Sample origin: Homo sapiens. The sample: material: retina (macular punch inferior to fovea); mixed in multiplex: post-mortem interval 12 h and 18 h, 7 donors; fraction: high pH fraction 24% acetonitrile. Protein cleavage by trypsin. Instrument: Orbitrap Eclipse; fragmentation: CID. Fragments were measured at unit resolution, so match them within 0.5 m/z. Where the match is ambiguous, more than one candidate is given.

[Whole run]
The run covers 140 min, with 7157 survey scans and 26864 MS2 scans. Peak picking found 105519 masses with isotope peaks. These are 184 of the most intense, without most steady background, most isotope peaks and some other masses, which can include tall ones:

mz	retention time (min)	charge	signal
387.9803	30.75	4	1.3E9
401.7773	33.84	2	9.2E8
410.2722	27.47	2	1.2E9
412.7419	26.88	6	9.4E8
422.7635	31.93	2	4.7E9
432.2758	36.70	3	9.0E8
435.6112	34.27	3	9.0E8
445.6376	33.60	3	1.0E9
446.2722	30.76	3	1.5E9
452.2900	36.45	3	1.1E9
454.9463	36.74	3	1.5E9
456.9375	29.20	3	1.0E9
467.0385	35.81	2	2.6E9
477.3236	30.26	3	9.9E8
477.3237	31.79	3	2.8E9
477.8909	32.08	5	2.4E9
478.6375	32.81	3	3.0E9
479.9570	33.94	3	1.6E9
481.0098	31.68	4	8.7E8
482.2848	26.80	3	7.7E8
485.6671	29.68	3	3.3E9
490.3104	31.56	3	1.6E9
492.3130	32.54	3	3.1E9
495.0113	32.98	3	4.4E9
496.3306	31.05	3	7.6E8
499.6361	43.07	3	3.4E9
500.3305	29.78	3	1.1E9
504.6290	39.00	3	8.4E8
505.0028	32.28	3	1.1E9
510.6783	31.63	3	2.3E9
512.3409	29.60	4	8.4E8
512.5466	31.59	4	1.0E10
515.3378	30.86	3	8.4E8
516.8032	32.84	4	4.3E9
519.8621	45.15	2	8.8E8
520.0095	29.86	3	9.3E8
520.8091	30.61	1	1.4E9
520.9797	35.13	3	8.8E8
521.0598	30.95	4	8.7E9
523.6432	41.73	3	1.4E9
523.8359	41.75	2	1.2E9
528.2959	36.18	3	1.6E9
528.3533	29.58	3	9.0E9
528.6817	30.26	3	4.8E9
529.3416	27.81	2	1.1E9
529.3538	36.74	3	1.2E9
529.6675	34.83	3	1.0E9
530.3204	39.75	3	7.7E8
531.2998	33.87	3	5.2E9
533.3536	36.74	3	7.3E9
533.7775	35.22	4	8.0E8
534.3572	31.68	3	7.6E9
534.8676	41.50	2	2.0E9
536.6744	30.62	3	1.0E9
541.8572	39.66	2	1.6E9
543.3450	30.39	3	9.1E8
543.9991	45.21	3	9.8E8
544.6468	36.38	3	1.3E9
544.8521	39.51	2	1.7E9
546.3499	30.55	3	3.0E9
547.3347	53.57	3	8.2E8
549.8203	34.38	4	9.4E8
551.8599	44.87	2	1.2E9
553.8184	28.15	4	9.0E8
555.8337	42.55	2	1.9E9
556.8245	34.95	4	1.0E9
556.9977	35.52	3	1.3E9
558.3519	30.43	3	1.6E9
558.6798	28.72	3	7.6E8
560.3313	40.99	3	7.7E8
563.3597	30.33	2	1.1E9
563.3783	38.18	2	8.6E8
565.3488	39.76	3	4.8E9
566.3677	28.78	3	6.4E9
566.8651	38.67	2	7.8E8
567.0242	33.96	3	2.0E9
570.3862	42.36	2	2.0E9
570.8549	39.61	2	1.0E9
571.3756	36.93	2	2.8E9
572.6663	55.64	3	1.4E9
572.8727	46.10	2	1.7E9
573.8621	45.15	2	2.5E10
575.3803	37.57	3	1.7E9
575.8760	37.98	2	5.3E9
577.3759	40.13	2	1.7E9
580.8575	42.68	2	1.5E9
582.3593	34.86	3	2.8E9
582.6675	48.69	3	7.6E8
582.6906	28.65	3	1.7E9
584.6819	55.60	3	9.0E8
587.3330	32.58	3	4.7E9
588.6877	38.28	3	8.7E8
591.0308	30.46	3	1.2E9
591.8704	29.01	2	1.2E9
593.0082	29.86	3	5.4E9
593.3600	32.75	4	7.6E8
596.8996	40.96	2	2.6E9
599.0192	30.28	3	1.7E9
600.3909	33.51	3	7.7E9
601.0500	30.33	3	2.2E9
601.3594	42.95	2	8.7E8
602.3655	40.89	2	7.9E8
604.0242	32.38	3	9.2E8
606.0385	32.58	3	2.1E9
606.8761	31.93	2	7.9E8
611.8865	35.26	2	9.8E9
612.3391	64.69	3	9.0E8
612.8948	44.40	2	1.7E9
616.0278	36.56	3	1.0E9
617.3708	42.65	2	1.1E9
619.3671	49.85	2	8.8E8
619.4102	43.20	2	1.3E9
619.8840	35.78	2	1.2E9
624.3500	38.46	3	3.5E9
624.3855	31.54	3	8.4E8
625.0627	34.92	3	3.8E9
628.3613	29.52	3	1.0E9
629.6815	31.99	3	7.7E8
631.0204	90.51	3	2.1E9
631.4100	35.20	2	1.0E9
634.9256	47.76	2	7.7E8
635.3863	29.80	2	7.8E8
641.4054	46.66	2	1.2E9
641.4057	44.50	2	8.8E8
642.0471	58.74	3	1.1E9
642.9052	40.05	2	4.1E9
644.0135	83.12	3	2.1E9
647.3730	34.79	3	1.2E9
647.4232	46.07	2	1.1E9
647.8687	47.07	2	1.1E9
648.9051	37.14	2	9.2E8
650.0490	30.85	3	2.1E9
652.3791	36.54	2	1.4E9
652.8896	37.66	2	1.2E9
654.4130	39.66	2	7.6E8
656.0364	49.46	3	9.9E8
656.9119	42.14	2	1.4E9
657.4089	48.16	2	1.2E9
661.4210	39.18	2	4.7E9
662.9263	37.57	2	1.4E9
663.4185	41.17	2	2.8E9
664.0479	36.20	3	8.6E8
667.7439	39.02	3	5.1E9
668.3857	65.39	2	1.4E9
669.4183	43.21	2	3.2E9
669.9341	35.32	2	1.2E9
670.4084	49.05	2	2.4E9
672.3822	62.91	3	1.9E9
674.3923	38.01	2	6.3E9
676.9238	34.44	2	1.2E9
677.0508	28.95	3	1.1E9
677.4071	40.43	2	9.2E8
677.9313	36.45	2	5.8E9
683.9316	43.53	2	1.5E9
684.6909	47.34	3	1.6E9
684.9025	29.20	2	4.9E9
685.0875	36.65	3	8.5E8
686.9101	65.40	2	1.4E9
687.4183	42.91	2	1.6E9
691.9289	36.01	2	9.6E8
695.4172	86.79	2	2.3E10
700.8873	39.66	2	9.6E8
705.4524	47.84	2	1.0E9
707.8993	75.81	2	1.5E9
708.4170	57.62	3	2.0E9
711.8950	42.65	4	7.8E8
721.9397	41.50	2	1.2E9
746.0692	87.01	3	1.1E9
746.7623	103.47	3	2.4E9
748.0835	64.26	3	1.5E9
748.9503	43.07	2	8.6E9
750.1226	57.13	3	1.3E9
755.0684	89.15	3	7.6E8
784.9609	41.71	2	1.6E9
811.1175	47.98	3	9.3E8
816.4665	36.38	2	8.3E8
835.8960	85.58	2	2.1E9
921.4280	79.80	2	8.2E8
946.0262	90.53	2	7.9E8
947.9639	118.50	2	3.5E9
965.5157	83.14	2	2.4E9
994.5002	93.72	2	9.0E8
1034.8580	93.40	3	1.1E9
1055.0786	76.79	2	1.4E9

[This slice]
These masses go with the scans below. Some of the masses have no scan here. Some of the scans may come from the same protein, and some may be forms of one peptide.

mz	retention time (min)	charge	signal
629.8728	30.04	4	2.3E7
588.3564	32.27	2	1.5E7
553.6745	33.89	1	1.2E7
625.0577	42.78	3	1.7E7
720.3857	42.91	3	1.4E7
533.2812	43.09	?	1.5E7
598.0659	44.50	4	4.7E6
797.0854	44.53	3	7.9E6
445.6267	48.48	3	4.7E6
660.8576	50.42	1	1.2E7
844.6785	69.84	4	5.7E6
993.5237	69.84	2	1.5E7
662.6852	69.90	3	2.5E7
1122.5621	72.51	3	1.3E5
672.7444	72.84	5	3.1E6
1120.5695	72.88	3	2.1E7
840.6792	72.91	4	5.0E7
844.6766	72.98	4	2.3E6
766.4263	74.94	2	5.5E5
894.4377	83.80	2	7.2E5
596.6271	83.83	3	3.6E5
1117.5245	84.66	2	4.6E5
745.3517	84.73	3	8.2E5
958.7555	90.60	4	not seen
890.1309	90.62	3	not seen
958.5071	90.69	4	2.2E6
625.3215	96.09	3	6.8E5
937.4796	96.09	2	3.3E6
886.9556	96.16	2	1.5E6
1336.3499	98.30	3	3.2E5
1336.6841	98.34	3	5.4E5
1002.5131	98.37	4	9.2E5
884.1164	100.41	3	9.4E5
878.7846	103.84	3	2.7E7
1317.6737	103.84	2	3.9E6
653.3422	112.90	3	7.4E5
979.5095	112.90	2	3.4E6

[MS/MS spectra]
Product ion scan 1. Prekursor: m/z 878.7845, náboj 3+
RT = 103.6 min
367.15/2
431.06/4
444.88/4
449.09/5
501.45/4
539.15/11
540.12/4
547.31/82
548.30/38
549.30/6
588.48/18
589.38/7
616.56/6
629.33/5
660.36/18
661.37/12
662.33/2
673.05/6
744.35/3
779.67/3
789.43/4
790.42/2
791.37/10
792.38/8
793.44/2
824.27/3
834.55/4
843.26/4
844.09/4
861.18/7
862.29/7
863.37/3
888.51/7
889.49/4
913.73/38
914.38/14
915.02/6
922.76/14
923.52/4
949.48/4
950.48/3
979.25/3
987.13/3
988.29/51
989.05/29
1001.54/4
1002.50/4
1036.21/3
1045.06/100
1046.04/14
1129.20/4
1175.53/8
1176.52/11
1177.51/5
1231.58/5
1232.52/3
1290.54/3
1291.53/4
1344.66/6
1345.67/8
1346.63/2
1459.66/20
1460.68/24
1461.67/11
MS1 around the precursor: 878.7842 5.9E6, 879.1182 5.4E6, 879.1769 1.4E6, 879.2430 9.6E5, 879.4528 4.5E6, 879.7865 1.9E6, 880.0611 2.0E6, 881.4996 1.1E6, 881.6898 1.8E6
Peak labels: 547.31 (y5), 548.30 (y5 13C), 588.48 (y11(2+)), 660.36 (y6), 789.43 (b4), 790.42 (b4 13C), 791.37 (y7), 888.51 (b5), 889.49 (b5 13C), 913.73 (b14-18(2+)), 914.38 (y17-18(2+)), 922.76 (b14(2+)), 949.48 (y9), 988.29 (b15(2+)), 1001.54 (b6), 1045.06 (y19(2+)), 1175.53 (y11), 1231.58 (b8), 1232.52 (b8 13C), 1290.54 (y12), 1344.66 (b9), 1459.66 (b10)
Interpretation: (tmtpro)-QLENVLDDLDPESAMLPAGFR, near certain
Protein: Tropomodulin-2 (TMOD2, Q9NZR1)

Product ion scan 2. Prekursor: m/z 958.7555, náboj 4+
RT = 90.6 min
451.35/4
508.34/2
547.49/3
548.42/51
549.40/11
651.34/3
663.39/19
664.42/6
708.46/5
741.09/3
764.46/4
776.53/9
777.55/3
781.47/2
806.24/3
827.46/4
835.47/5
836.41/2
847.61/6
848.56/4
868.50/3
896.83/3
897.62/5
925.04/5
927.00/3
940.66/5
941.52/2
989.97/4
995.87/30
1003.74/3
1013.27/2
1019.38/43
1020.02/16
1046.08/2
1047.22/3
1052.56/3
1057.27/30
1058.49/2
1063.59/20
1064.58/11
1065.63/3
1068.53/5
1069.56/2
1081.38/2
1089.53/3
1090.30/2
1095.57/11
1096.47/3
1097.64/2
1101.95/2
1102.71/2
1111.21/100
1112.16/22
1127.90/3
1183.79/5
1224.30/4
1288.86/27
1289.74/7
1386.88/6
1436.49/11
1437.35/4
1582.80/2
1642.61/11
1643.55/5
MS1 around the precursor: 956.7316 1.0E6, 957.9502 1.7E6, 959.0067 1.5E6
Peak labels: 451.35 (y1), 548.42 (y2), 549.40 (y2 13C), 663.39 (y3), 664.42 (y3 13C), 776.53 (y4), 777.55 (y4 13C), 806.24 (y12(2+)), 847.61 (y5), 1052.56 (b7), 1111.21 (b14(2+)), 1224.30 (b16(2+)), 1288.86 (b17(2+)), 1386.88 (b19(2+)), 1436.49 (b20(2+)), 1642.61 (b24(2+))
Interpretation: (tmtpro)-LDDDSDSPSFFEEK(tmtpro)PEEPVVLALDPK(tmtpro) as its M+1 isotope, very likely
Protein: Activity-dependent neuroprotector homeobox protein (ADNP, Q9H2P0)

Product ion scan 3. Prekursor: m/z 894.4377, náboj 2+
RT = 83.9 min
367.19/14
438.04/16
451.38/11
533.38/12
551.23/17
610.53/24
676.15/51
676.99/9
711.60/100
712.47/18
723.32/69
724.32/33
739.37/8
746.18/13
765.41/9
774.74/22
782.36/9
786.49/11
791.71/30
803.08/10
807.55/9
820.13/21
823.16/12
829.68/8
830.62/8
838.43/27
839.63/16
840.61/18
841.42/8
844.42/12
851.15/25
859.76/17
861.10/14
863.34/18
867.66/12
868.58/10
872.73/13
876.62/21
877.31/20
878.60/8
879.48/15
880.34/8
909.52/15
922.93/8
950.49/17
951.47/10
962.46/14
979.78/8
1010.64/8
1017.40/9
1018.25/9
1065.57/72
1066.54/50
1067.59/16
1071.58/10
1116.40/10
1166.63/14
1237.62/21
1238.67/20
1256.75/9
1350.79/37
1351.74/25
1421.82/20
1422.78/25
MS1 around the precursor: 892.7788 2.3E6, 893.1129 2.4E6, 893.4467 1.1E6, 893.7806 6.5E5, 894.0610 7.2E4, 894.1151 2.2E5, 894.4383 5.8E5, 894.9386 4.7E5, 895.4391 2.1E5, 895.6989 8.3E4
Peak labels: 367.19 (y3), 438.04 (y4), 451.38 (a2), 551.23 (y5), 723.32 (y7), 724.32 (y7 13C), 739.37 (b4), 838.43 (b5), 839.63 (b5 13C), 879.48 (y9), 880.34 (y9 13C), 909.52 (b6), 950.49 (y10), 951.47 (y10 13C), 1065.57 (b8), 1066.54 (b8 13C), 1166.63 (b9), 1237.62 (b10), 1238.67 (b10 13C), 1350.79 (b11), 1351.74 (b11 13C), 1421.82 (b12)
Interpretation: (tmtpro)-SSMEVAGVTALAC(cam)GM, near certain
Protein: 26S proteasome non-ATPase regulatory subunit 2 (PSMD2, Q13200)

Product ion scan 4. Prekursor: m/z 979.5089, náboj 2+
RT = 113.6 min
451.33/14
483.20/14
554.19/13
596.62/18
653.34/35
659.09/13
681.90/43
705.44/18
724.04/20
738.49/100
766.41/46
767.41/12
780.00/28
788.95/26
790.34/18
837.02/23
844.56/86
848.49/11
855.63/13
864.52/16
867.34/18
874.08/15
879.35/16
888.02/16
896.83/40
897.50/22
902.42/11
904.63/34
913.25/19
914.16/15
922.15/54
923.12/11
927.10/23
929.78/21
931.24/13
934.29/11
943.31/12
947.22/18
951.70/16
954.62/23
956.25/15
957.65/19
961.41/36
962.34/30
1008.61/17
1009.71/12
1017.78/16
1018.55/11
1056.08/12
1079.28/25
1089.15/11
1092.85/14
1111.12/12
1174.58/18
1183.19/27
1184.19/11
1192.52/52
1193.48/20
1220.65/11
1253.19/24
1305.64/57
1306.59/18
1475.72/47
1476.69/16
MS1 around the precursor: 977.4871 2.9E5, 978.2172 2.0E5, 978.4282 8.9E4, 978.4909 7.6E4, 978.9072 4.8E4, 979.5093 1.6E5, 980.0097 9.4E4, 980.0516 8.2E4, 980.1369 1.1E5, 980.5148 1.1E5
Peak labels: 483.20 (y4), 653.34 (y6), 705.44 (b4), 766.41 (y7), 767.41 (y7 13C), 879.35 (y8), 1008.61 (b7), 1009.71 (b7 13C), 1079.28 (b8), 1174.58 (b9-18), 1192.52 (b9), 1193.48 (b9 13C), 1305.64 (b10), 1306.59 (b10 13C), 1475.72 (b12), 1476.69 (b12 13C)
Interpretation: (tmtpro)-EGTIGDMAILGITESF, very likely
Protein: T-complex protein 1 subunit beta (CCT2, P78371)

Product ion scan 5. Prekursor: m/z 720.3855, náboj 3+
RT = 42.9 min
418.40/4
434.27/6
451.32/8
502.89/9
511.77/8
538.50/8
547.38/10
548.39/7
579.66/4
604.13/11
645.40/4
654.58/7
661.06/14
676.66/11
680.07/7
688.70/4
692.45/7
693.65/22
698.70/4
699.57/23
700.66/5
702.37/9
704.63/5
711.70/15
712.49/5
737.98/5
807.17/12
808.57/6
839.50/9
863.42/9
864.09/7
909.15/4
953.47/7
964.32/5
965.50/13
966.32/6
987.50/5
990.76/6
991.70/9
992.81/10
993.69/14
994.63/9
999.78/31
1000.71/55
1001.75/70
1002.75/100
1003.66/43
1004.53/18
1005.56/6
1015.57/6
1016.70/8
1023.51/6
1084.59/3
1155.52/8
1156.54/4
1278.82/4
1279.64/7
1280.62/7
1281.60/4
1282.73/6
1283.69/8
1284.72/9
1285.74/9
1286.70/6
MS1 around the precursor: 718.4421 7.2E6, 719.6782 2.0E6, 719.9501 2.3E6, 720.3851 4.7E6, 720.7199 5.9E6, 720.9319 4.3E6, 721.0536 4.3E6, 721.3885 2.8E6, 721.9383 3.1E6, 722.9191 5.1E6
Peak labels: 434.27 (b1), 502.89 (y6(2+)), 547.38 (b2), 604.13 (y8(2+)), 661.06 (y9(2+)), 692.45 (b3-18), 807.17 (y11(2+)), 839.50 (b4), 863.42 (y12(2+)), 953.47 (b5), 992.81 (b12(2+)), 1084.59 (b6), 1155.52 (b7), 1156.54 (b7 13C)
Interpretation: (tmtpro)-EIYENMAPGENK(tmtpro)R, very likely
Protein: 26S proteasome non-ATPase regulatory subunit 2 (PSMD2, Q13200)

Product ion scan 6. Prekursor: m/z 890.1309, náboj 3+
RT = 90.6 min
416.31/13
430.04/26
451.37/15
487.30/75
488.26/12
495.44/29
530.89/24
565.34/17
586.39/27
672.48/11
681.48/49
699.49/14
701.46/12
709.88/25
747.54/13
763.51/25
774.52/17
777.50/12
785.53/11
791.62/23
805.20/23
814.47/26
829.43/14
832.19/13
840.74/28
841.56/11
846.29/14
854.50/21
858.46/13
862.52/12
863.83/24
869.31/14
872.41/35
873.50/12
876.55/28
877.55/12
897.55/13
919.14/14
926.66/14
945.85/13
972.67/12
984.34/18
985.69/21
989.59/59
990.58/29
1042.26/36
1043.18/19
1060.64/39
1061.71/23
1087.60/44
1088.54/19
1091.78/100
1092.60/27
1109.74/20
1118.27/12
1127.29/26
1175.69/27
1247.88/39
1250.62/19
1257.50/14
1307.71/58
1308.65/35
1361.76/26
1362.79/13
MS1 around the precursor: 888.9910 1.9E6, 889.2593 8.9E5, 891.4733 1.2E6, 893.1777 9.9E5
Peak labels: 416.31 (y3), 487.30 (y4), 488.26 (y4 13C), 565.34 (b2), 586.39 (y5), 681.48 (y6-18), 699.49 (y6), 709.88 (b11(2+)), 747.54 (y14(2+)), 763.51 (b4), 791.62 (b12(2+)), 805.20 (y15(2+)), 814.47 (y7), 876.55 (b5), 877.55 (b5 13C), 919.14 (b15-18(2+)), 972.67 (y9), 985.69 (b16(2+)), 989.59 (b6), 990.58 (b6 13C), 1042.26 (b17(2+)), 1060.64 (b7), 1061.71 (b7 13C), 1087.60 (y10), 1088.54 (y10 13C), 1091.78 (b18(2+)), 1118.27 (b19-18(2+)), 1127.29 (b19(2+)), 1175.69 (b8), 1247.88 (b21(2+)), 1250.62 (y11), 1307.71 (y12), 1308.65 (y12 13C), 1361.76 (b10), 1362.79 (b10 13C)
Interpretation: (tmtpro)-M(ox)LPTIIADN(deam)AGYDSADLVAQLR, very likely; else (tmtpro)-MLP(ox)TIIADN(deam)AGYDSADLVAQLR, long shot
Protein: T-complex protein 1 subunit beta (CCT2, P78371)

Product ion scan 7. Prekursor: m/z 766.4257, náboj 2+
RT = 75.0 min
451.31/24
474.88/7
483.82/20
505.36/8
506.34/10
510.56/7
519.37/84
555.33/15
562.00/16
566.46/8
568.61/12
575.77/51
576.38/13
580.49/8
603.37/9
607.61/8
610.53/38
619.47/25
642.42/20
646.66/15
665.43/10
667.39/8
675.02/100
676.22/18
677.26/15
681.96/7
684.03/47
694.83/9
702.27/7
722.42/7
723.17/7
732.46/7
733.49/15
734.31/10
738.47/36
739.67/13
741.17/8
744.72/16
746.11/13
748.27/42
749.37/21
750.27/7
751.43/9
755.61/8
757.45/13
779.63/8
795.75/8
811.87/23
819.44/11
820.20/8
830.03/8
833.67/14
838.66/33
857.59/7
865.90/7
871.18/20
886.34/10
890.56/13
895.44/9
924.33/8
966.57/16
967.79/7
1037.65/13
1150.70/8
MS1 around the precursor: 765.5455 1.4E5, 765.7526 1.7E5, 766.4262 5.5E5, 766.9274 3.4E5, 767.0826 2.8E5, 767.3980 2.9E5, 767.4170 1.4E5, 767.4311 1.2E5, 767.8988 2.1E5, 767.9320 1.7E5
Peak labels: 519.37 (b7(2+)), 555.33 (b2), 575.77 (b8(2+)), 642.42 (b3), 684.03 (b10(2+)), 722.42 (b4-17), 757.45 (precursor-18(2+)), 838.66 (b5), 890.56 (y8), 966.57 (b6), 1037.65 (b7), 1150.70 (b8)
Interpretation: (tmtpro)-HISPVQALSEF, near certain
Protein: Catenin alpha-2 (CTNNA2, P26232)

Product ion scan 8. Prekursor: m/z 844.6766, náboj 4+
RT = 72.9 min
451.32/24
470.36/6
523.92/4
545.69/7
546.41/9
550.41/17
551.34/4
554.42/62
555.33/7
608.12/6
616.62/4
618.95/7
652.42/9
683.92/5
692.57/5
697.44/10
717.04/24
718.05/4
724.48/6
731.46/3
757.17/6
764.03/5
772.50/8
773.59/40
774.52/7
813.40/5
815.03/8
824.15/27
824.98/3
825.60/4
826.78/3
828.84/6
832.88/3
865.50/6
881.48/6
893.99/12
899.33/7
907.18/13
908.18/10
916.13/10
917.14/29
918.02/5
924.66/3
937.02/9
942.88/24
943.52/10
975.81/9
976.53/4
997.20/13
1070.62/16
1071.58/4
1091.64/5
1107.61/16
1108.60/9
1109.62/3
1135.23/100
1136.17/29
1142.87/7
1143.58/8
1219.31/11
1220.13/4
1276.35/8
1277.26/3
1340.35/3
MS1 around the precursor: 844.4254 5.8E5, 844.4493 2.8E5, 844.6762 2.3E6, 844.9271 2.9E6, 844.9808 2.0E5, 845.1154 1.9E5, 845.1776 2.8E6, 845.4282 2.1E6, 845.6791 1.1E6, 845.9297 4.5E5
Peak labels: 451.32 (y1), 470.36 (y5(2+)), 523.92 (b6(2+)), 550.41 (y2), 551.34 (y2 13C), 554.42 (y7(2+)), 618.95 (y8(2+)), 652.42 (b9(2+)), 697.44 (y3), 717.04 (b10(2+)), 772.50 (y10(2+)), 773.59 (b11(2+)), 815.03 (b12-18(2+)), 824.15 (b12(2+)), 825.60 (y4), 865.50 (y12(2+)), 881.48 (b13(2+)), 907.18 (y13-18(2+)), 916.13 (y13(2+)), 917.14 (b14(2+)), 997.20 (b15(2+)), 1070.62 (b16(2+)), 1107.61 (y7), 1108.60 (y7 13C), 1135.23 (b17(2+)), 1219.31 (b19(2+)), 1276.35 (b20(2+)), 1340.35 (b21(2+))
Interpretation: (tmtpro)-AYHEQLSVAEITN(deam)AC(cam)FEPANQM(ox)VK(tmtpro), very likely
Protein: Tubulin alpha-1A chain (TUBA1A, Q71U36) (or a close relative)

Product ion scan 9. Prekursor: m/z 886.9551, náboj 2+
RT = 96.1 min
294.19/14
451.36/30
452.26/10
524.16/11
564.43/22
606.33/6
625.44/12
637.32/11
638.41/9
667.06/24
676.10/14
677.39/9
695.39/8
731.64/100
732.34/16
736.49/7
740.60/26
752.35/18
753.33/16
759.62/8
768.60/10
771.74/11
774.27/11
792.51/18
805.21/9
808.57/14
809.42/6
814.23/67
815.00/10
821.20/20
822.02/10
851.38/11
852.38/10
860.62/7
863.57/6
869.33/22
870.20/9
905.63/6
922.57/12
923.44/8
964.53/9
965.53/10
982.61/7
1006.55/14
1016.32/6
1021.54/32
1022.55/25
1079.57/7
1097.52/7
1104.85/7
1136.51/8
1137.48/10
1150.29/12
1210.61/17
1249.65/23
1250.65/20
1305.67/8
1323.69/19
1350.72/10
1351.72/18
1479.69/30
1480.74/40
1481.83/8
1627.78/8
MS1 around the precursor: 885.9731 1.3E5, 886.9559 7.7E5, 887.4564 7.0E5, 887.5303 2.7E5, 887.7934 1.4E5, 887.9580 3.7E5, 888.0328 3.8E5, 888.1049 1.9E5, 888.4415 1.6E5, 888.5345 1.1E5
Peak labels: 294.19 (y2), 452.26 (b1), 524.16 (y4), 606.33 (b3-18), 637.32 (y5), 677.39 (b4-18), 695.39 (b4), 752.35 (y6), 808.57 (b5), 809.42 (b5 13C), 851.38 (y7), 905.63 (b6-17), 922.57 (b6), 923.44 (b6 13C), 965.53 (y8), 1021.54 (b7), 1022.55 (b7 13C), 1136.51 (b8), 1249.65 (b9), 1250.65 (b9 13C), 1350.72 (b10), 1479.69 (b11)
Interpretation: (tmtpro)-FDGALNVDLTEFQ, near certain
Protein: Tubulin alpha-1A chain (TUBA1A, Q71U36) (or a close relative)

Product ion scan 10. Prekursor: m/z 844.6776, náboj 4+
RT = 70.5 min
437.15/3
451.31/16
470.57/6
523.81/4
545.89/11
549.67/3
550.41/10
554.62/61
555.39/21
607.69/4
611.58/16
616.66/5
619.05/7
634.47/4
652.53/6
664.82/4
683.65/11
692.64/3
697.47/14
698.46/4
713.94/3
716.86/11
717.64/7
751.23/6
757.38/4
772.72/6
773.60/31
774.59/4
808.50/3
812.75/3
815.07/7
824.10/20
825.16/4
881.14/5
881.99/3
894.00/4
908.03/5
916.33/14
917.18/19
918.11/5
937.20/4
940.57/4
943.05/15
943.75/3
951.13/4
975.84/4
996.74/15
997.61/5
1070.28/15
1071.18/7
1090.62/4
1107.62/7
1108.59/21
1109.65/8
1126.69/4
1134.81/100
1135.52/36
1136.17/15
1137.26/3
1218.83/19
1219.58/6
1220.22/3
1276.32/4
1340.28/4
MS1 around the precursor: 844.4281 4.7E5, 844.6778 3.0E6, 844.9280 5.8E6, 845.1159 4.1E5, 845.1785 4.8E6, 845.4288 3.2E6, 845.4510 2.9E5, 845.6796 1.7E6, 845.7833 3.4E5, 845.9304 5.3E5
The same precursor as scan 8, but 2 min earlier. A modification may sit on another residue here, which would move the fragments between the two sites. The peaks in common include scan 8's b17(2+), b19(2+), b20(2+), b21(2+), y1, y2, y3 and y7(2+).
Peak labels: 451.31 (y1), 550.41 (y2), 554.62 (y7(2+)), 697.47 (y3), 698.46 (y3 13C), 716.86 (b10(2+)), 773.60 (b11(2+)), 824.10 (b12(2+)), 881.14 (b13(2+)), 940.57 (y5), 996.74 (b15(2+)), 1070.28 (b16(2+)), 1090.62 (y7-18), 1108.59 (y7), 1109.65 (y7 13C), 1134.81 (b17(2+)), 1218.83 (b19(2+)), 1219.58 (y8-18), 1276.32 (b20(2+)), 1340.28 (b21(2+))
Interpretation: (tmtpro)-AYHEQLSVAEITNAC(cam)FEPAN(deam)QM(ox)VK(tmtpro), likely; else (tmtpro)-AYHEQLSVAEITN(deam)AC(cam)FEPANQM(ox)VK(tmtpro), long shot; else (tmtpro)-AYHEQLSVAEITNAC(cam)FEPANQ(deam)M(ox)VK(tmtpro), long shot
Protein: Tubulin alpha-1A chain (TUBA1A, Q71U36) (or a close relative)

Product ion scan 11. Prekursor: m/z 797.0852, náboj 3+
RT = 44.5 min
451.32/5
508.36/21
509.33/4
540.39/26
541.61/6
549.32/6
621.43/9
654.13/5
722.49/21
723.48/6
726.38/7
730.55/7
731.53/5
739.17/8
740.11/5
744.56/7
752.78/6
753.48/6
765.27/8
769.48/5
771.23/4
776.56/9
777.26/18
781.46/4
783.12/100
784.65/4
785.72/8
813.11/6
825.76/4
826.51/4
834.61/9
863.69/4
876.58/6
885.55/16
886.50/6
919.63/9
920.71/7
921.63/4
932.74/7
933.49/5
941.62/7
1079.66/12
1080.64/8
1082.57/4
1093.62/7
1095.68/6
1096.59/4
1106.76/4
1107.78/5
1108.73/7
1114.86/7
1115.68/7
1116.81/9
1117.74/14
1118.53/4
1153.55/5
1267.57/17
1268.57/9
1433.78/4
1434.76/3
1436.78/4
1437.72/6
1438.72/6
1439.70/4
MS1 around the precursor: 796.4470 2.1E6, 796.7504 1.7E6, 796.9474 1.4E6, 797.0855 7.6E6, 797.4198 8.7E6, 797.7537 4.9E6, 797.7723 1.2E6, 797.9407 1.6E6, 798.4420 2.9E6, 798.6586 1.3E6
Peak labels: 451.32 (y1), 508.36 (y2), 509.33 (y2 13C), 540.39 (y7(2+)), 549.32 (b2), 621.43 (y3), 722.49 (y4), 723.48 (y4 13C), 834.61 (b12(2+)), 885.55 (y5), 886.50 (y5 13C), 919.63 (b6), 941.62 (b14(2+)), 1079.66 (y7), 1080.64 (y7 13C), 1082.57 (b7), 1153.55 (b8)
Interpretation: (tmtpro)-EDAANNYAR(cit)GHYTIGK(tmtpro), very likely
Protein: Tubulin alpha-1A chain (TUBA1A, Q71U36) (or a close relative)

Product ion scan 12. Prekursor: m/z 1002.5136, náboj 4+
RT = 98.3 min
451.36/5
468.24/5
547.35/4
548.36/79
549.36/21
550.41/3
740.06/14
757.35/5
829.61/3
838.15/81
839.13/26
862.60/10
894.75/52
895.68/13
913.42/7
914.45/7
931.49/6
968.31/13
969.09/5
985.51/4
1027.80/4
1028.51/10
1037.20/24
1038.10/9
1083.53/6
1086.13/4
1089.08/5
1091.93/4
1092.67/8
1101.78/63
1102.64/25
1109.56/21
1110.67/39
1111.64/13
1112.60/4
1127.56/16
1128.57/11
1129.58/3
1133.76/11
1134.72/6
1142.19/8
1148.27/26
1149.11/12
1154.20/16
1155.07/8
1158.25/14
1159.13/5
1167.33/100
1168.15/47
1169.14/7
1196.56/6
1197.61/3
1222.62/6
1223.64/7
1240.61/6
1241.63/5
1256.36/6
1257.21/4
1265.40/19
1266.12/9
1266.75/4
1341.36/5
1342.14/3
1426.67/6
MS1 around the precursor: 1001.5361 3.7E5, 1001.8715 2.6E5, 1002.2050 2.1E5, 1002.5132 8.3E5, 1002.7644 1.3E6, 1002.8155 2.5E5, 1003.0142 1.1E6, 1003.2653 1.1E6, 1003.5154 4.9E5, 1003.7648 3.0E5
Peak labels: 451.36 (y1), 468.24 (b1), 548.36 (y2), 549.36 (y2 13C), 740.06 (y10(2+)), 757.35 (b4), 838.15 (y12(2+)), 862.60 (y5), 894.75 (y13(2+)), 968.31 (y14(2+)), 1037.20 (b17(2+)), 1083.53 (b8), 1101.78 (b18-18(2+)), 1110.67 (b18(2+)), 1133.76 (y17(2+)), 1158.25 (b19-18(2+)), 1167.33 (b19(2+)), 1196.56 (b9), 1197.61 (b9 13C), 1265.40 (b21(2+)), 1426.67 (b11)
Interpretation: (tmtpro)-YSSDPTGALTEDSIDDTFLPVPEYINQSVPK(tmtpro), very likely
Protein: Epidermal growth factor receptor (EGFR, P00533)

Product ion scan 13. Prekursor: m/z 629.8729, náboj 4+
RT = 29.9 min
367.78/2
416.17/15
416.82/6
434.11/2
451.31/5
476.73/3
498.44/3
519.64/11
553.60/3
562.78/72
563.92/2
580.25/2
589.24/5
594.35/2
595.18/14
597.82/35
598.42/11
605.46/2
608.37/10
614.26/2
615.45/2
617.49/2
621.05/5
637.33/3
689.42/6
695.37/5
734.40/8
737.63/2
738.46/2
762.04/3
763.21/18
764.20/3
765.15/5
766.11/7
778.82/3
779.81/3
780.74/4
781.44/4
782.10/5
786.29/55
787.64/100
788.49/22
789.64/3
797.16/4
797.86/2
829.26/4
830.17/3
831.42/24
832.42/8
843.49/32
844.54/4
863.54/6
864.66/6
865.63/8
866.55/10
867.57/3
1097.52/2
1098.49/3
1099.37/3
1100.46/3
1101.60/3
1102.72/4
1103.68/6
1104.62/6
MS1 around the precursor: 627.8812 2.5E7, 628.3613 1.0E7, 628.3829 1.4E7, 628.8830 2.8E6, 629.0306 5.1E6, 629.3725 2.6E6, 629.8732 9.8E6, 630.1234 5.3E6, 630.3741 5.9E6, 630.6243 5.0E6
Peak labels: 416.17 (y5(2+)), 451.31 (y1), 519.64 (b5(3+)), 562.78 (b6(3+)), 580.25 (y2), 595.18 (b7(3+)), 637.33 (y3), 734.40 (y4), 831.42 (y5), 832.42 (y5 13C), 843.49 (b6(2+)), 866.55 (b2), 867.57 (b2 13C)
Interpretation: (tmtpro)-EK(tmtpro)EK(tmtpro)EEPPGEK(tmtpro), near certain
Protein: Mitochondrial inner membrane m-AAA protease component AFG3L2 (AFG3L2, Q9Y4W6)

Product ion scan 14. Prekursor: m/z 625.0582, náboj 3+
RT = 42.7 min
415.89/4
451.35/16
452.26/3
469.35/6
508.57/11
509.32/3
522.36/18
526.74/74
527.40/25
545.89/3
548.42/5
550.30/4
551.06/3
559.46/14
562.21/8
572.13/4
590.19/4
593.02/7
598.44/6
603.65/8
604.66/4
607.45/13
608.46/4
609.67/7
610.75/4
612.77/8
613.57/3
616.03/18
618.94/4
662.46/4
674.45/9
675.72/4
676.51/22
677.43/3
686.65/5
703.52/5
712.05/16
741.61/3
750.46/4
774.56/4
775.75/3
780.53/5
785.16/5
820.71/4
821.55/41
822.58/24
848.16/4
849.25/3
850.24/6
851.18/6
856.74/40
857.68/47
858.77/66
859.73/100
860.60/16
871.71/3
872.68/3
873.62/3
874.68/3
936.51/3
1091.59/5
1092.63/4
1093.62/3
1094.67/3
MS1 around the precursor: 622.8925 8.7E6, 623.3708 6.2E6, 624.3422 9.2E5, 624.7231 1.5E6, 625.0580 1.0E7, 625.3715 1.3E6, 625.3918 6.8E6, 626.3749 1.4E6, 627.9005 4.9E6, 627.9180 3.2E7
Peak labels: 451.35 (y1), 452.26 (y1 13C), 522.36 (y2), 526.74 (b4(2+)), 562.21 (b5(2+)), 676.51 (b7(2+)), 712.05 (b8(2+)), 741.61 (y8(2+)), 750.46 (y4), 821.55 (y5), 822.58 (y5 13C), 936.51 (y6)
Interpretation: (tmtpro)-SK(tmtpro)LDAEVAK(tmtpro), near certain
Protein: Catenin alpha-2 (CTNNA2, P26232)

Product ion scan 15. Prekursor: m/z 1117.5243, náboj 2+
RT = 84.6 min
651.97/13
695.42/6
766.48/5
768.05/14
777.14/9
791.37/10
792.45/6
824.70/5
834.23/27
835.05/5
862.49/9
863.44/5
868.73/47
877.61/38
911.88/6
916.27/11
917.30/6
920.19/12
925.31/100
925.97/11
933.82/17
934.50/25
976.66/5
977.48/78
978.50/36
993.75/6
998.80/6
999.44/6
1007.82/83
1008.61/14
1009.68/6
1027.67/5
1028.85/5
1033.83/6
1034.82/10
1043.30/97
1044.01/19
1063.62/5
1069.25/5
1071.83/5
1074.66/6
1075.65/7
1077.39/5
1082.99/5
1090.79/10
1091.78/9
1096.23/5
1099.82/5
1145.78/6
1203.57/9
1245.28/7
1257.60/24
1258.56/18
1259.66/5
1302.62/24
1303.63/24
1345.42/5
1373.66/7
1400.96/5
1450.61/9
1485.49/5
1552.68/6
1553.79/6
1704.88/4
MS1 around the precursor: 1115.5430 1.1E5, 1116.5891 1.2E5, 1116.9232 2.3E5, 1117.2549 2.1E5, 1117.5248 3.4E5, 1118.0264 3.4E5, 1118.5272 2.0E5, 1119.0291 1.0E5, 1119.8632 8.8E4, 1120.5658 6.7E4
Peak labels: 651.97 (b9(2+)), 768.05 (b11-18(2+)), 777.14 (b11(2+)), 791.37 (b4), 792.45 (b4 13C), 862.49 (b5), 863.44 (b5 13C), 877.61 (b13(2+)), 977.48 (b6), 978.50 (b6 13C), 1007.82 (b15(2+)), 1043.30 (b16(2+)), 1074.66 (b7), 1203.57 (b8), 1257.60 (y11), 1258.56 (y11 13C), 1302.62 (b9), 1303.63 (b9 13C), 1552.68 (b11), 1553.79 (b11 13C)
Interpretation: (tmtpro)-FSHDADPEVSYNSIFAM, near certain
Protein: 26S proteasome non-ATPase regulatory subunit 2 (PSMD2, Q13200)

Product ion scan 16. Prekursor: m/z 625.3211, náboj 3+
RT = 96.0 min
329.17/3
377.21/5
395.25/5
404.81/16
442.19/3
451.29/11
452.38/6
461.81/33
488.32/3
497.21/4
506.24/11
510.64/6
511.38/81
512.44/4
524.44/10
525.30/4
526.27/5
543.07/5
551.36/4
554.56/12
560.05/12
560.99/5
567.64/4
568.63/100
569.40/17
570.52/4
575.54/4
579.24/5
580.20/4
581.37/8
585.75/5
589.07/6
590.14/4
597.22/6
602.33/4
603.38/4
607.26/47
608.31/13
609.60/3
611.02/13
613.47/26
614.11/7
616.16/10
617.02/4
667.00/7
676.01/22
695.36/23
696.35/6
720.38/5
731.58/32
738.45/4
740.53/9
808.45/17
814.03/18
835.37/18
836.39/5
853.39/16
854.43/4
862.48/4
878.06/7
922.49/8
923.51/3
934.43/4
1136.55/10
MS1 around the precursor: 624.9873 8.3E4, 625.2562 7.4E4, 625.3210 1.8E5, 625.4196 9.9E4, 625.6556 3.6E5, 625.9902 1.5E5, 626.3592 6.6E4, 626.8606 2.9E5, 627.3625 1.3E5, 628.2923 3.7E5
Compared with scan 9, the neutral mass is about 101.05 Da heavier. Recurring here: scan 9's b4, b5, b6 and b8. Moved by the same mass: scan 9's y2 to 395.25 (y3 here), y5 to 738.45 (y6 here), y6 to 853.39 (y7 here).
Peak labels: 377.21 (y3-18), 395.25 (y3), 404.81 (b5(2+)), 461.81 (b6(2+)), 506.24 (y4-18), 511.38 (b7(2+)), 560.05 (b8-18(2+)), 568.63 (b8(2+)), 607.26 (y5-18 or b3-17), 676.01 (b10(2+)), 695.36 (b4), 696.35 (b4 13C), 720.38 (y6-18), 731.58 (b11-18(2+)), 738.45 (y6), 740.53 (b11(2+)), 808.45 (b5), 814.03 (b12(2+)), 835.37 (y7-18), 853.39 (y7), 854.43 (y7 13C), 878.06 (b13(2+)), 922.49 (b6), 923.51 (b6 13C), 934.43 (y8-18), 1136.55 (b8)
Interpretation: (tmtpro)-FDGALNVDLTEFQT, near certain
Protein: Tubulin alpha-1A chain (TUBA1A, Q71U36) (or a close relative)

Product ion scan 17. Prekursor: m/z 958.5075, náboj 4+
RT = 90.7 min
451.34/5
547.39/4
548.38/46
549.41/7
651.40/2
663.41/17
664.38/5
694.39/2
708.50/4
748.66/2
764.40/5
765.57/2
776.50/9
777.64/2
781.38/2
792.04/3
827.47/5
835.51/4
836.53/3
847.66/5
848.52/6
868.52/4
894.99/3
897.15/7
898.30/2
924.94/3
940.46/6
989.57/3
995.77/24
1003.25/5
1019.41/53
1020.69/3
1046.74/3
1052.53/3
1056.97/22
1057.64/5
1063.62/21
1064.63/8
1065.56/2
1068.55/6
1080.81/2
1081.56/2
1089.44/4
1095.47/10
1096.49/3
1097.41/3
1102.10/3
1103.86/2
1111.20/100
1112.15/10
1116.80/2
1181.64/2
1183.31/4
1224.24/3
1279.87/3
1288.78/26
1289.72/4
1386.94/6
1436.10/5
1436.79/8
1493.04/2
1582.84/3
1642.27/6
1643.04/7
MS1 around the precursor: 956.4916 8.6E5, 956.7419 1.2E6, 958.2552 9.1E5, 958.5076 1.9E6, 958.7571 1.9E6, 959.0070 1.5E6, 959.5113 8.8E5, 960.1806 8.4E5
Peak labels: 451.34 (y1), 548.38 (y2), 549.41 (y2 13C), 663.41 (y3), 664.38 (y3 13C), 776.50 (y4), 777.64 (y4 13C), 847.66 (y5), 1052.53 (b7), 1111.20 (b14(2+)), 1224.24 (b16(2+)), 1288.78 (b17(2+)), 1386.94 (b19(2+)), 1642.27 (b24(2+))
Interpretation: (tmtpro)-LDDDSDSPSFFEEK(tmtpro)PEEPVVLALDPK(tmtpro), very likely
Protein: Activity-dependent neuroprotector homeobox protein (ADNP, Q9H2P0)

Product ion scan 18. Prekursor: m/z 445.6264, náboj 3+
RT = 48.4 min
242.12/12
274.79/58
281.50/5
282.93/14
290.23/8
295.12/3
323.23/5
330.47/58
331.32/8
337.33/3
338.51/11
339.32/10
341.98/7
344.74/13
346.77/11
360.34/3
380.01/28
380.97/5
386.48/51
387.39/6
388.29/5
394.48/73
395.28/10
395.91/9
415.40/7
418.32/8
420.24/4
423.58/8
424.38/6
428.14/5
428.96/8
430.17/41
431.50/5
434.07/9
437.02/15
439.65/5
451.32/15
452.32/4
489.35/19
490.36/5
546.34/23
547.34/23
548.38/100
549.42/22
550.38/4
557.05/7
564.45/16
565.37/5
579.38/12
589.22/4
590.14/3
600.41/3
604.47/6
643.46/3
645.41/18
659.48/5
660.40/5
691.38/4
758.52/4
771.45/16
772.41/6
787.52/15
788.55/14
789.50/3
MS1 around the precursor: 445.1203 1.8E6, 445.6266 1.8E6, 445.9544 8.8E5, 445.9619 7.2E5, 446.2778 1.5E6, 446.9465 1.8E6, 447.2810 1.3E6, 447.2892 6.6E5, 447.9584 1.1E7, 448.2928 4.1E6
Peak labels: 282.93 (y2(2+)), 346.77 (y3(2+)), 386.48 (b5(2+)), 451.32 (y1), 452.32 (y1 13C), 489.35 (b2), 490.36 (b2 13C), 546.34 (y2-18), 564.45 (y2), 565.37 (y2 13C), 643.46 (b4), 771.45 (b5), 772.41 (b5 13C)
Interpretation: (tmtpro)-ALPGQLK(tmtpro), long shot

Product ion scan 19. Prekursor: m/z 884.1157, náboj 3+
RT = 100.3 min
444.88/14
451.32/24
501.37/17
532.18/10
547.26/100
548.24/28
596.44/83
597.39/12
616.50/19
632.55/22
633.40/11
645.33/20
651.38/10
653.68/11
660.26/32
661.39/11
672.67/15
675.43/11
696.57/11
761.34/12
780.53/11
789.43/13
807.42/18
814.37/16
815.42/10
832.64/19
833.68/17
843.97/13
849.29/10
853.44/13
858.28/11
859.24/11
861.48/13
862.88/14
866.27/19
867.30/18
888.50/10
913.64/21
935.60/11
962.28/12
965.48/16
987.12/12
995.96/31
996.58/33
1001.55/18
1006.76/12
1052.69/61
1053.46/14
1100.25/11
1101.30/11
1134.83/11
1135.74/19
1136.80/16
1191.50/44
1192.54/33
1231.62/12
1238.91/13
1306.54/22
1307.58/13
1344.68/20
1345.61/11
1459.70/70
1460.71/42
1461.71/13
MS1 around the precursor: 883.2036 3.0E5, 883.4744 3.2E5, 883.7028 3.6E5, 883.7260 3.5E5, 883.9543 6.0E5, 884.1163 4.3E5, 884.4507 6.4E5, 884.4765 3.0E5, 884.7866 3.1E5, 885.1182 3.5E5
Compared with scan 1, the neutral mass is about 15.99 Da heavier. Recurring here: that scan's b4, b5, b6, b8, b9, b10, y5 and y6. Moved by the same mass, divided by the ion's charge: scan 1's b15(2+) to 995.96, y7 to 807.42, y9 to 965.48, y11 to 1191.50, y11(2+) to 596.44.
Peak labels: 547.26 (y5), 548.24 (y5 13C), 596.44 (y11(2+)), 653.68 (y12(2+)), 660.26 (y6), 661.39 (y6 13C), 675.43 (b3), 789.43 (b4), 807.42 (y7), 888.50 (b5), 913.64 (b14-18(2+)), 965.48 (y9), 987.12 (b15-18(2+)), 995.96 (b15(2+)), 1001.55 (b6), 1052.69 (b16(2+)), 1191.50 (y11), 1192.54 (y11 13C), 1231.62 (b8), 1238.91 (b20(2+)), 1306.54 (y12), 1307.58 (y12 13C), 1344.68 (b9), 1345.61 (b9 13C), 1459.70 (b10), 1460.71 (b10 13C)
Interpretation: (tmtpro)-QLENVLDDLDPESAM(ox)LPAGFR, near certain
Protein: Tropomodulin-2 (TMOD2, Q9NZR1)

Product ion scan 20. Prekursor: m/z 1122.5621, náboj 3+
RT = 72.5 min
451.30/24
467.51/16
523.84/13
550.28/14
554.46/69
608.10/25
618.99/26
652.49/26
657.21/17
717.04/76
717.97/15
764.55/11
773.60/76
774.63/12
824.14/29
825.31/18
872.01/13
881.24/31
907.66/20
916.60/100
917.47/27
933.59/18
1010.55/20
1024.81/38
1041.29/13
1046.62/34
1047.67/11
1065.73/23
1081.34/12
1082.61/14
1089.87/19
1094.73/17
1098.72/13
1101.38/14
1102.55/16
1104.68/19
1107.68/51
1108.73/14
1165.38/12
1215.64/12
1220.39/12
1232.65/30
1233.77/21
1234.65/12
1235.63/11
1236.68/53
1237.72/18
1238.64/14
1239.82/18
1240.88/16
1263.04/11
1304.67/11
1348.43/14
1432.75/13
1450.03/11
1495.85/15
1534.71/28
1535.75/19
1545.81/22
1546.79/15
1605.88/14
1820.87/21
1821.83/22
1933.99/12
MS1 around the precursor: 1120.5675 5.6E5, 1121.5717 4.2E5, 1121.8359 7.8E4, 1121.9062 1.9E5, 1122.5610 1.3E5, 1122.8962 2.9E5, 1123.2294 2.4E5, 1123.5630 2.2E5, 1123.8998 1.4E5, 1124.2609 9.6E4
Relative to scan 8, the neutral mass is about 10.01 Da lighter. Recurring here: scan 8's b11(2+), b12(2+), b13(2+), y1, y2, y7, y7(2+) and y8(2+). Moved by the same mass, divided by the ion's charge: that scan's b16(2+) to 1065.73.
Peak labels: 451.30 (y1), 467.51 (b5(2+)), 523.84 (b6(2+)), 550.28 (y2), 554.46 (y7(2+)), 618.99 (y8(2+)), 652.49 (b9(2+)), 717.04 (b10(2+)), 773.60 (b11(2+)), 824.14 (b12(2+)), 872.01 (b13-18(2+)), 881.24 (b13(2+)), 907.66 (b14-18(2+)), 916.60 (b14(2+)), 933.59 (b5), 1010.55 (y6), 1046.62 (b6), 1047.67 (b6 13C), 1065.73 (b16(2+)), 1107.68 (y7), 1108.73 (y7 13C), 1215.64 (b8-17), 1232.65 (b8), 1233.77 (b8 13C), 1236.68 (y8), 1237.72 (y8 13C), 1432.75 (b10), 1495.85 (y23(2+)), 1534.71 (y10), 1535.75 (y10 13C), 1545.81 (b11), 1546.79 (b11 13C), 1605.88 (y11), 1820.87 (y13), 1821.83 (y13 13C), 1933.99 (y14)
Interpretation: (tmtpro)-AYHEQLSVAEITNAC(triox)FEPANQM(ox)VK(tmtpro), very likely
Protein: Tubulin alpha-1A chain (TUBA1A, Q71U36) (or a close relative)

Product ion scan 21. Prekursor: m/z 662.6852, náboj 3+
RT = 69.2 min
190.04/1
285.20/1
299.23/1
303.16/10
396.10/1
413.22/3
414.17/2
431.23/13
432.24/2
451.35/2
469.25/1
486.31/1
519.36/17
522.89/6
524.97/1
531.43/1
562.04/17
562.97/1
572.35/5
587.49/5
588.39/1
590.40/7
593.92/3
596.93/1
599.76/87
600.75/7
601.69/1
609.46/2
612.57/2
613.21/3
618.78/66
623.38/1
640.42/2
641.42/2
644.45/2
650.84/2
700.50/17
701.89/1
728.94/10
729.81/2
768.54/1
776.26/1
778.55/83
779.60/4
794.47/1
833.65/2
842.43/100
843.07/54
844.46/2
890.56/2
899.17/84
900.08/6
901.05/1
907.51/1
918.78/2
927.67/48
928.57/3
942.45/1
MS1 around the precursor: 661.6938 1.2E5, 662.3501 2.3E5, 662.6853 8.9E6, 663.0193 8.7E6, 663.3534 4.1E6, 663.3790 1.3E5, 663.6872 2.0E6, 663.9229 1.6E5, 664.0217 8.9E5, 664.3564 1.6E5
Peak labels: 303.16 (y3), 431.23 (y4), 432.24 (y4 13C), 522.89 (b6(2+)), 572.35 (b7(2+)), 587.49 (y6), 588.39 (y6 13C), 700.50 (b10(2+)), 728.94 (b11(2+)), 778.55 (b12(2+)), 842.43 (b13(2+)), 899.17 (b14(2+)), 927.67 (b15(2+))
Interpretation: (tmtpro)-EC(cam)ISIHVGQAGVQIGN, near certain
Protein: Tubulin alpha-1A chain (TUBA1A, Q71U36) (or a close relative)

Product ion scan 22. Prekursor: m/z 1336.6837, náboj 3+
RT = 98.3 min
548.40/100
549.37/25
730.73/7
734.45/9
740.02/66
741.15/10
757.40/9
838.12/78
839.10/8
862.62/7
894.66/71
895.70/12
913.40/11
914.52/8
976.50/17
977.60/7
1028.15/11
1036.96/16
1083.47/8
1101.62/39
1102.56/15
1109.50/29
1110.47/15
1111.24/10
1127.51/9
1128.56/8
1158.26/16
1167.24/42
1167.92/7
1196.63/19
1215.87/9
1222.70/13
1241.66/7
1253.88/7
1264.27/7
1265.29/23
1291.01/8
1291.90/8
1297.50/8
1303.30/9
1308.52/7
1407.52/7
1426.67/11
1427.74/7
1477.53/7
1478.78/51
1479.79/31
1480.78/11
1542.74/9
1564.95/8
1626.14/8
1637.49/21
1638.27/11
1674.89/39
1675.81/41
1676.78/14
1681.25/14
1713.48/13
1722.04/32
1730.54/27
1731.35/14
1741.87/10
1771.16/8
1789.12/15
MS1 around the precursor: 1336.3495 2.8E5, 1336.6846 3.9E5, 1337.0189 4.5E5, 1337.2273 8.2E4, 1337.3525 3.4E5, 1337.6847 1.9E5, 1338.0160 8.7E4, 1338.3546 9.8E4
Peak labels: 548.40 (y2), 549.37 (y2 13C), 734.45 (y4), 740.02 (y10(2+)), 757.40 (b4), 838.12 (y12(2+)), 862.62 (y5), 894.66 (y13(2+)), 976.50 (y6), 1028.15 (b17-18(2+)), 1036.96 (b17(2+)), 1083.47 (b8), 1101.62 (b18-18(2+)), 1158.26 (b19-18(2+)), 1167.24 (b19(2+)), 1196.63 (b9), 1215.87 (b20(2+)), 1265.29 (b21(2+)), 1291.01 (y20(2+)), 1297.50 (b10), 1426.67 (b11), 1427.74 (b11 13C), 1478.78 (y10), 1479.79 (y10 13C), 1626.14 (y27(2+)), 1637.49 (b27(2+)), 1674.89 (y12), 1675.81 (y12 13C), 1681.25 (b28(2+)), 1730.54 (b29(2+)), 1741.87 (b14)
Interpretation: (tmtpro)-YSSDPTGALTEDSIDDTFLPVPEYINQSVPK(tmtpro) as its M+1 isotope, very likely
Protein: Epidermal growth factor receptor (EGFR, P00533)

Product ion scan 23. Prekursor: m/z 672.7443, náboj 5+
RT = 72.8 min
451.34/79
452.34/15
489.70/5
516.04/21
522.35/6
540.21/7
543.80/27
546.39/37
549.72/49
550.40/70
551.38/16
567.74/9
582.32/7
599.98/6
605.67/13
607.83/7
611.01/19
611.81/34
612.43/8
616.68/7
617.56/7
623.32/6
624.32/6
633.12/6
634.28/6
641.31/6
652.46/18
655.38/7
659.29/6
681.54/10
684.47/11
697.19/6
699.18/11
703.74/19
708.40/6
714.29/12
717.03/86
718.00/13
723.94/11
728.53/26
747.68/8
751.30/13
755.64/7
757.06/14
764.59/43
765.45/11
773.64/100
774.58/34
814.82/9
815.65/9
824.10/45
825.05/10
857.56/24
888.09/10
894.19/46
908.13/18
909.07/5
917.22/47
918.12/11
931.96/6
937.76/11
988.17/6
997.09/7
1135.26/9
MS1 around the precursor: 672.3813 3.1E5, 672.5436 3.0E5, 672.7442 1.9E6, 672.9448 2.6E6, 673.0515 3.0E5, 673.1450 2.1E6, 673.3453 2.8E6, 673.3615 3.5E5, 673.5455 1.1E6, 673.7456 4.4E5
Against scan 8, this peptide measures about 15.99 Da lighter. Recurring here: scan 8's b10(2+), b11(2+), b12(2+), b14(2+), b15(2+), b17(2+), y1 and y2. Moved by the same mass, divided by the ion's charge: scan 8's y3 to 681.54, y7(2+) to 546.39, y8(2+) to 611.01, y12(2+) to 857.56.
Peak labels: 451.34 (y1), 452.34 (y1 13C), 546.39 (y7(2+)), 550.40 (y2), 551.38 (y2 13C), 611.01 (y8(2+)), 652.46 (b9(2+)), 681.54 (y3), 684.47 (y9(2+)), 717.03 (b10(2+)), 773.64 (b11(2+)), 824.10 (b12(2+)), 857.56 (y12(2+)), 908.13 (y13(2+) or b14-18(2+)), 917.22 (b14(2+)), 997.09 (b15(2+)), 1135.26 (b17(2+))
Interpretation: (tmtpro)-AYHEQLSVAEITN(deam)AC(cam)FEPANQMVK(tmtpro), very likely
Protein: Tubulin alpha-1A chain (TUBA1A, Q71U36) (or a close relative)

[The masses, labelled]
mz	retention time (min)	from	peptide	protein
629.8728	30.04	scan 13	(tmtpro)-EK(tmtpro)EK(tmtpro)EEPPGEK(tmtpro)	AFG3L2
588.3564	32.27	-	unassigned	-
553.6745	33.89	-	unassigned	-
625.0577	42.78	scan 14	(tmtpro)-SK(tmtpro)LDAEVAK(tmtpro)	CTNNA2
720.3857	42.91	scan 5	(tmtpro)-EIYENMAPGENK(tmtpro)R	PSMD2
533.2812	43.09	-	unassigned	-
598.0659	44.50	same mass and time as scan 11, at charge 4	(tmtpro)-EDAANNYAR(cit)GHYTIGK(tmtpro)	TUBA1A (or a close relative)
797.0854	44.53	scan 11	(tmtpro)-EDAANNYAR(cit)GHYTIGK(tmtpro)	TUBA1A (or a close relative)
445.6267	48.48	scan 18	(tmtpro)-ALPGQLK(tmtpro) (only a guess)	-
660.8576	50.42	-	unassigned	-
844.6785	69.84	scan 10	(tmtpro)-AYHEQLSVAEITNAC(cam)FEPAN(deam)QM(ox)VK(tmtpro) (site uncertain)	TUBA1A (or a close relative)
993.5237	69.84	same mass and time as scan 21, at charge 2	(tmtpro)-EC(cam)ISIHVGQAGVQIGN	TUBA1A (or a close relative)
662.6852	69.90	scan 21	(tmtpro)-EC(cam)ISIHVGQAGVQIGN	TUBA1A (or a close relative)
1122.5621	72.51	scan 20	(tmtpro)-AYHEQLSVAEITNAC(triox)FEPANQM(ox)VK(tmtpro)	TUBA1A (or a close relative)
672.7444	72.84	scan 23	(tmtpro)-AYHEQLSVAEITN(deam)AC(cam)FEPANQMVK(tmtpro)	TUBA1A (or a close relative)
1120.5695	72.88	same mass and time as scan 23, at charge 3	(tmtpro)-AYHEQLSVAEITN(deam)AC(cam)FEPANQMVK(tmtpro)	TUBA1A (or a close relative)
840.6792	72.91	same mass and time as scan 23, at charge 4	(tmtpro)-AYHEQLSVAEITN(deam)AC(cam)FEPANQMVK(tmtpro)	TUBA1A (or a close relative)
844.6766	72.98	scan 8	(tmtpro)-AYHEQLSVAEITN(deam)AC(cam)FEPANQM(ox)VK(tmtpro)	TUBA1A (or a close relative)
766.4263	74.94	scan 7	(tmtpro)-HISPVQALSEF	CTNNA2
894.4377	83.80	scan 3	(tmtpro)-SSMEVAGVTALAC(cam)GM	PSMD2
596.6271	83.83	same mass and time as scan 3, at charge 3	(tmtpro)-SSMEVAGVTALAC(cam)GM	PSMD2
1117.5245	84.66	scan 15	(tmtpro)-FSHDADPEVSYNSIFAM	PSMD2
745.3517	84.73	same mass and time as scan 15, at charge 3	(tmtpro)-FSHDADPEVSYNSIFAM	PSMD2
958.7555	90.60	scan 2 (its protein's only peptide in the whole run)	(tmtpro)-LDDDSDSPSFFEEK(tmtpro)PEEPVVLALDPK(tmtpro) as its M+1 isotope	ADNP (rests on one peptide)
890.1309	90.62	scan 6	(tmtpro)-M(ox)LPTIIADN(deam)AGYDSADLVAQLR (site uncertain)	CCT2
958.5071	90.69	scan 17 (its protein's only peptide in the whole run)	(tmtpro)-LDDDSDSPSFFEEK(tmtpro)PEEPVVLALDPK(tmtpro)	ADNP (rests on one peptide)
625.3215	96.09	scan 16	(tmtpro)-FDGALNVDLTEFQT	TUBA1A (or a close relative)
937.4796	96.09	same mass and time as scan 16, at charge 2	(tmtpro)-FDGALNVDLTEFQT	TUBA1A (or a close relative)
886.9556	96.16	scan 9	(tmtpro)-FDGALNVDLTEFQ	TUBA1A (or a close relative)
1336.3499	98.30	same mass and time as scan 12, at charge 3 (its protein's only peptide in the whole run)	(tmtpro)-YSSDPTGALTEDSIDDTFLPVPEYINQSVPK(tmtpro)	EGFR (rests on one peptide)
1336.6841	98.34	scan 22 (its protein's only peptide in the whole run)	(tmtpro)-YSSDPTGALTEDSIDDTFLPVPEYINQSVPK(tmtpro) as its M+1 isotope	EGFR (rests on one peptide)
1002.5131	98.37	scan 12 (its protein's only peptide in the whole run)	(tmtpro)-YSSDPTGALTEDSIDDTFLPVPEYINQSVPK(tmtpro)	EGFR (rests on one peptide)
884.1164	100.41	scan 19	(tmtpro)-QLENVLDDLDPESAM(ox)LPAGFR	TMOD2
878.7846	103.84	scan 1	(tmtpro)-QLENVLDDLDPESAMLPAGFR	TMOD2
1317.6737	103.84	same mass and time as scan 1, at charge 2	(tmtpro)-QLENVLDDLDPESAMLPAGFR	TMOD2
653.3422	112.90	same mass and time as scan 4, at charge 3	(tmtpro)-EGTIGDMAILGITESF	CCT2
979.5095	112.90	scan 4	(tmtpro)-EGTIGDMAILGITESF	CCT2

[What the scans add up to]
- Scans 3, 5 and 15: 3 peptides of 26S proteasome non-ATPase regulatory subunit 2 (PSMD2, Q13200). These scans cover residues 108-120, 510-524 and 713-729 of its 908 residues.
- Scans 4 and 6: 2 peptides of T-complex protein 1 subunit beta (CCT2, P78371). These scans cover residues 445-466 and 482-497 of its 535 residues.
- Scans 7 and 14: 2 peptides of Catenin alpha-2 (CTNNA2, P26232). These scans cover residues 695-703 and 937-947 of its 953 residues.
- Scans 8, 9, 10, 11, 16, 20, 21 and 23: 5 peptides of Tubulin alpha-1A chain (TUBA1A, Q71U36). These scans cover residues 3-18, 97-112, 244-257 and 281-304 of its 451 residues. Each could also come from a close relative.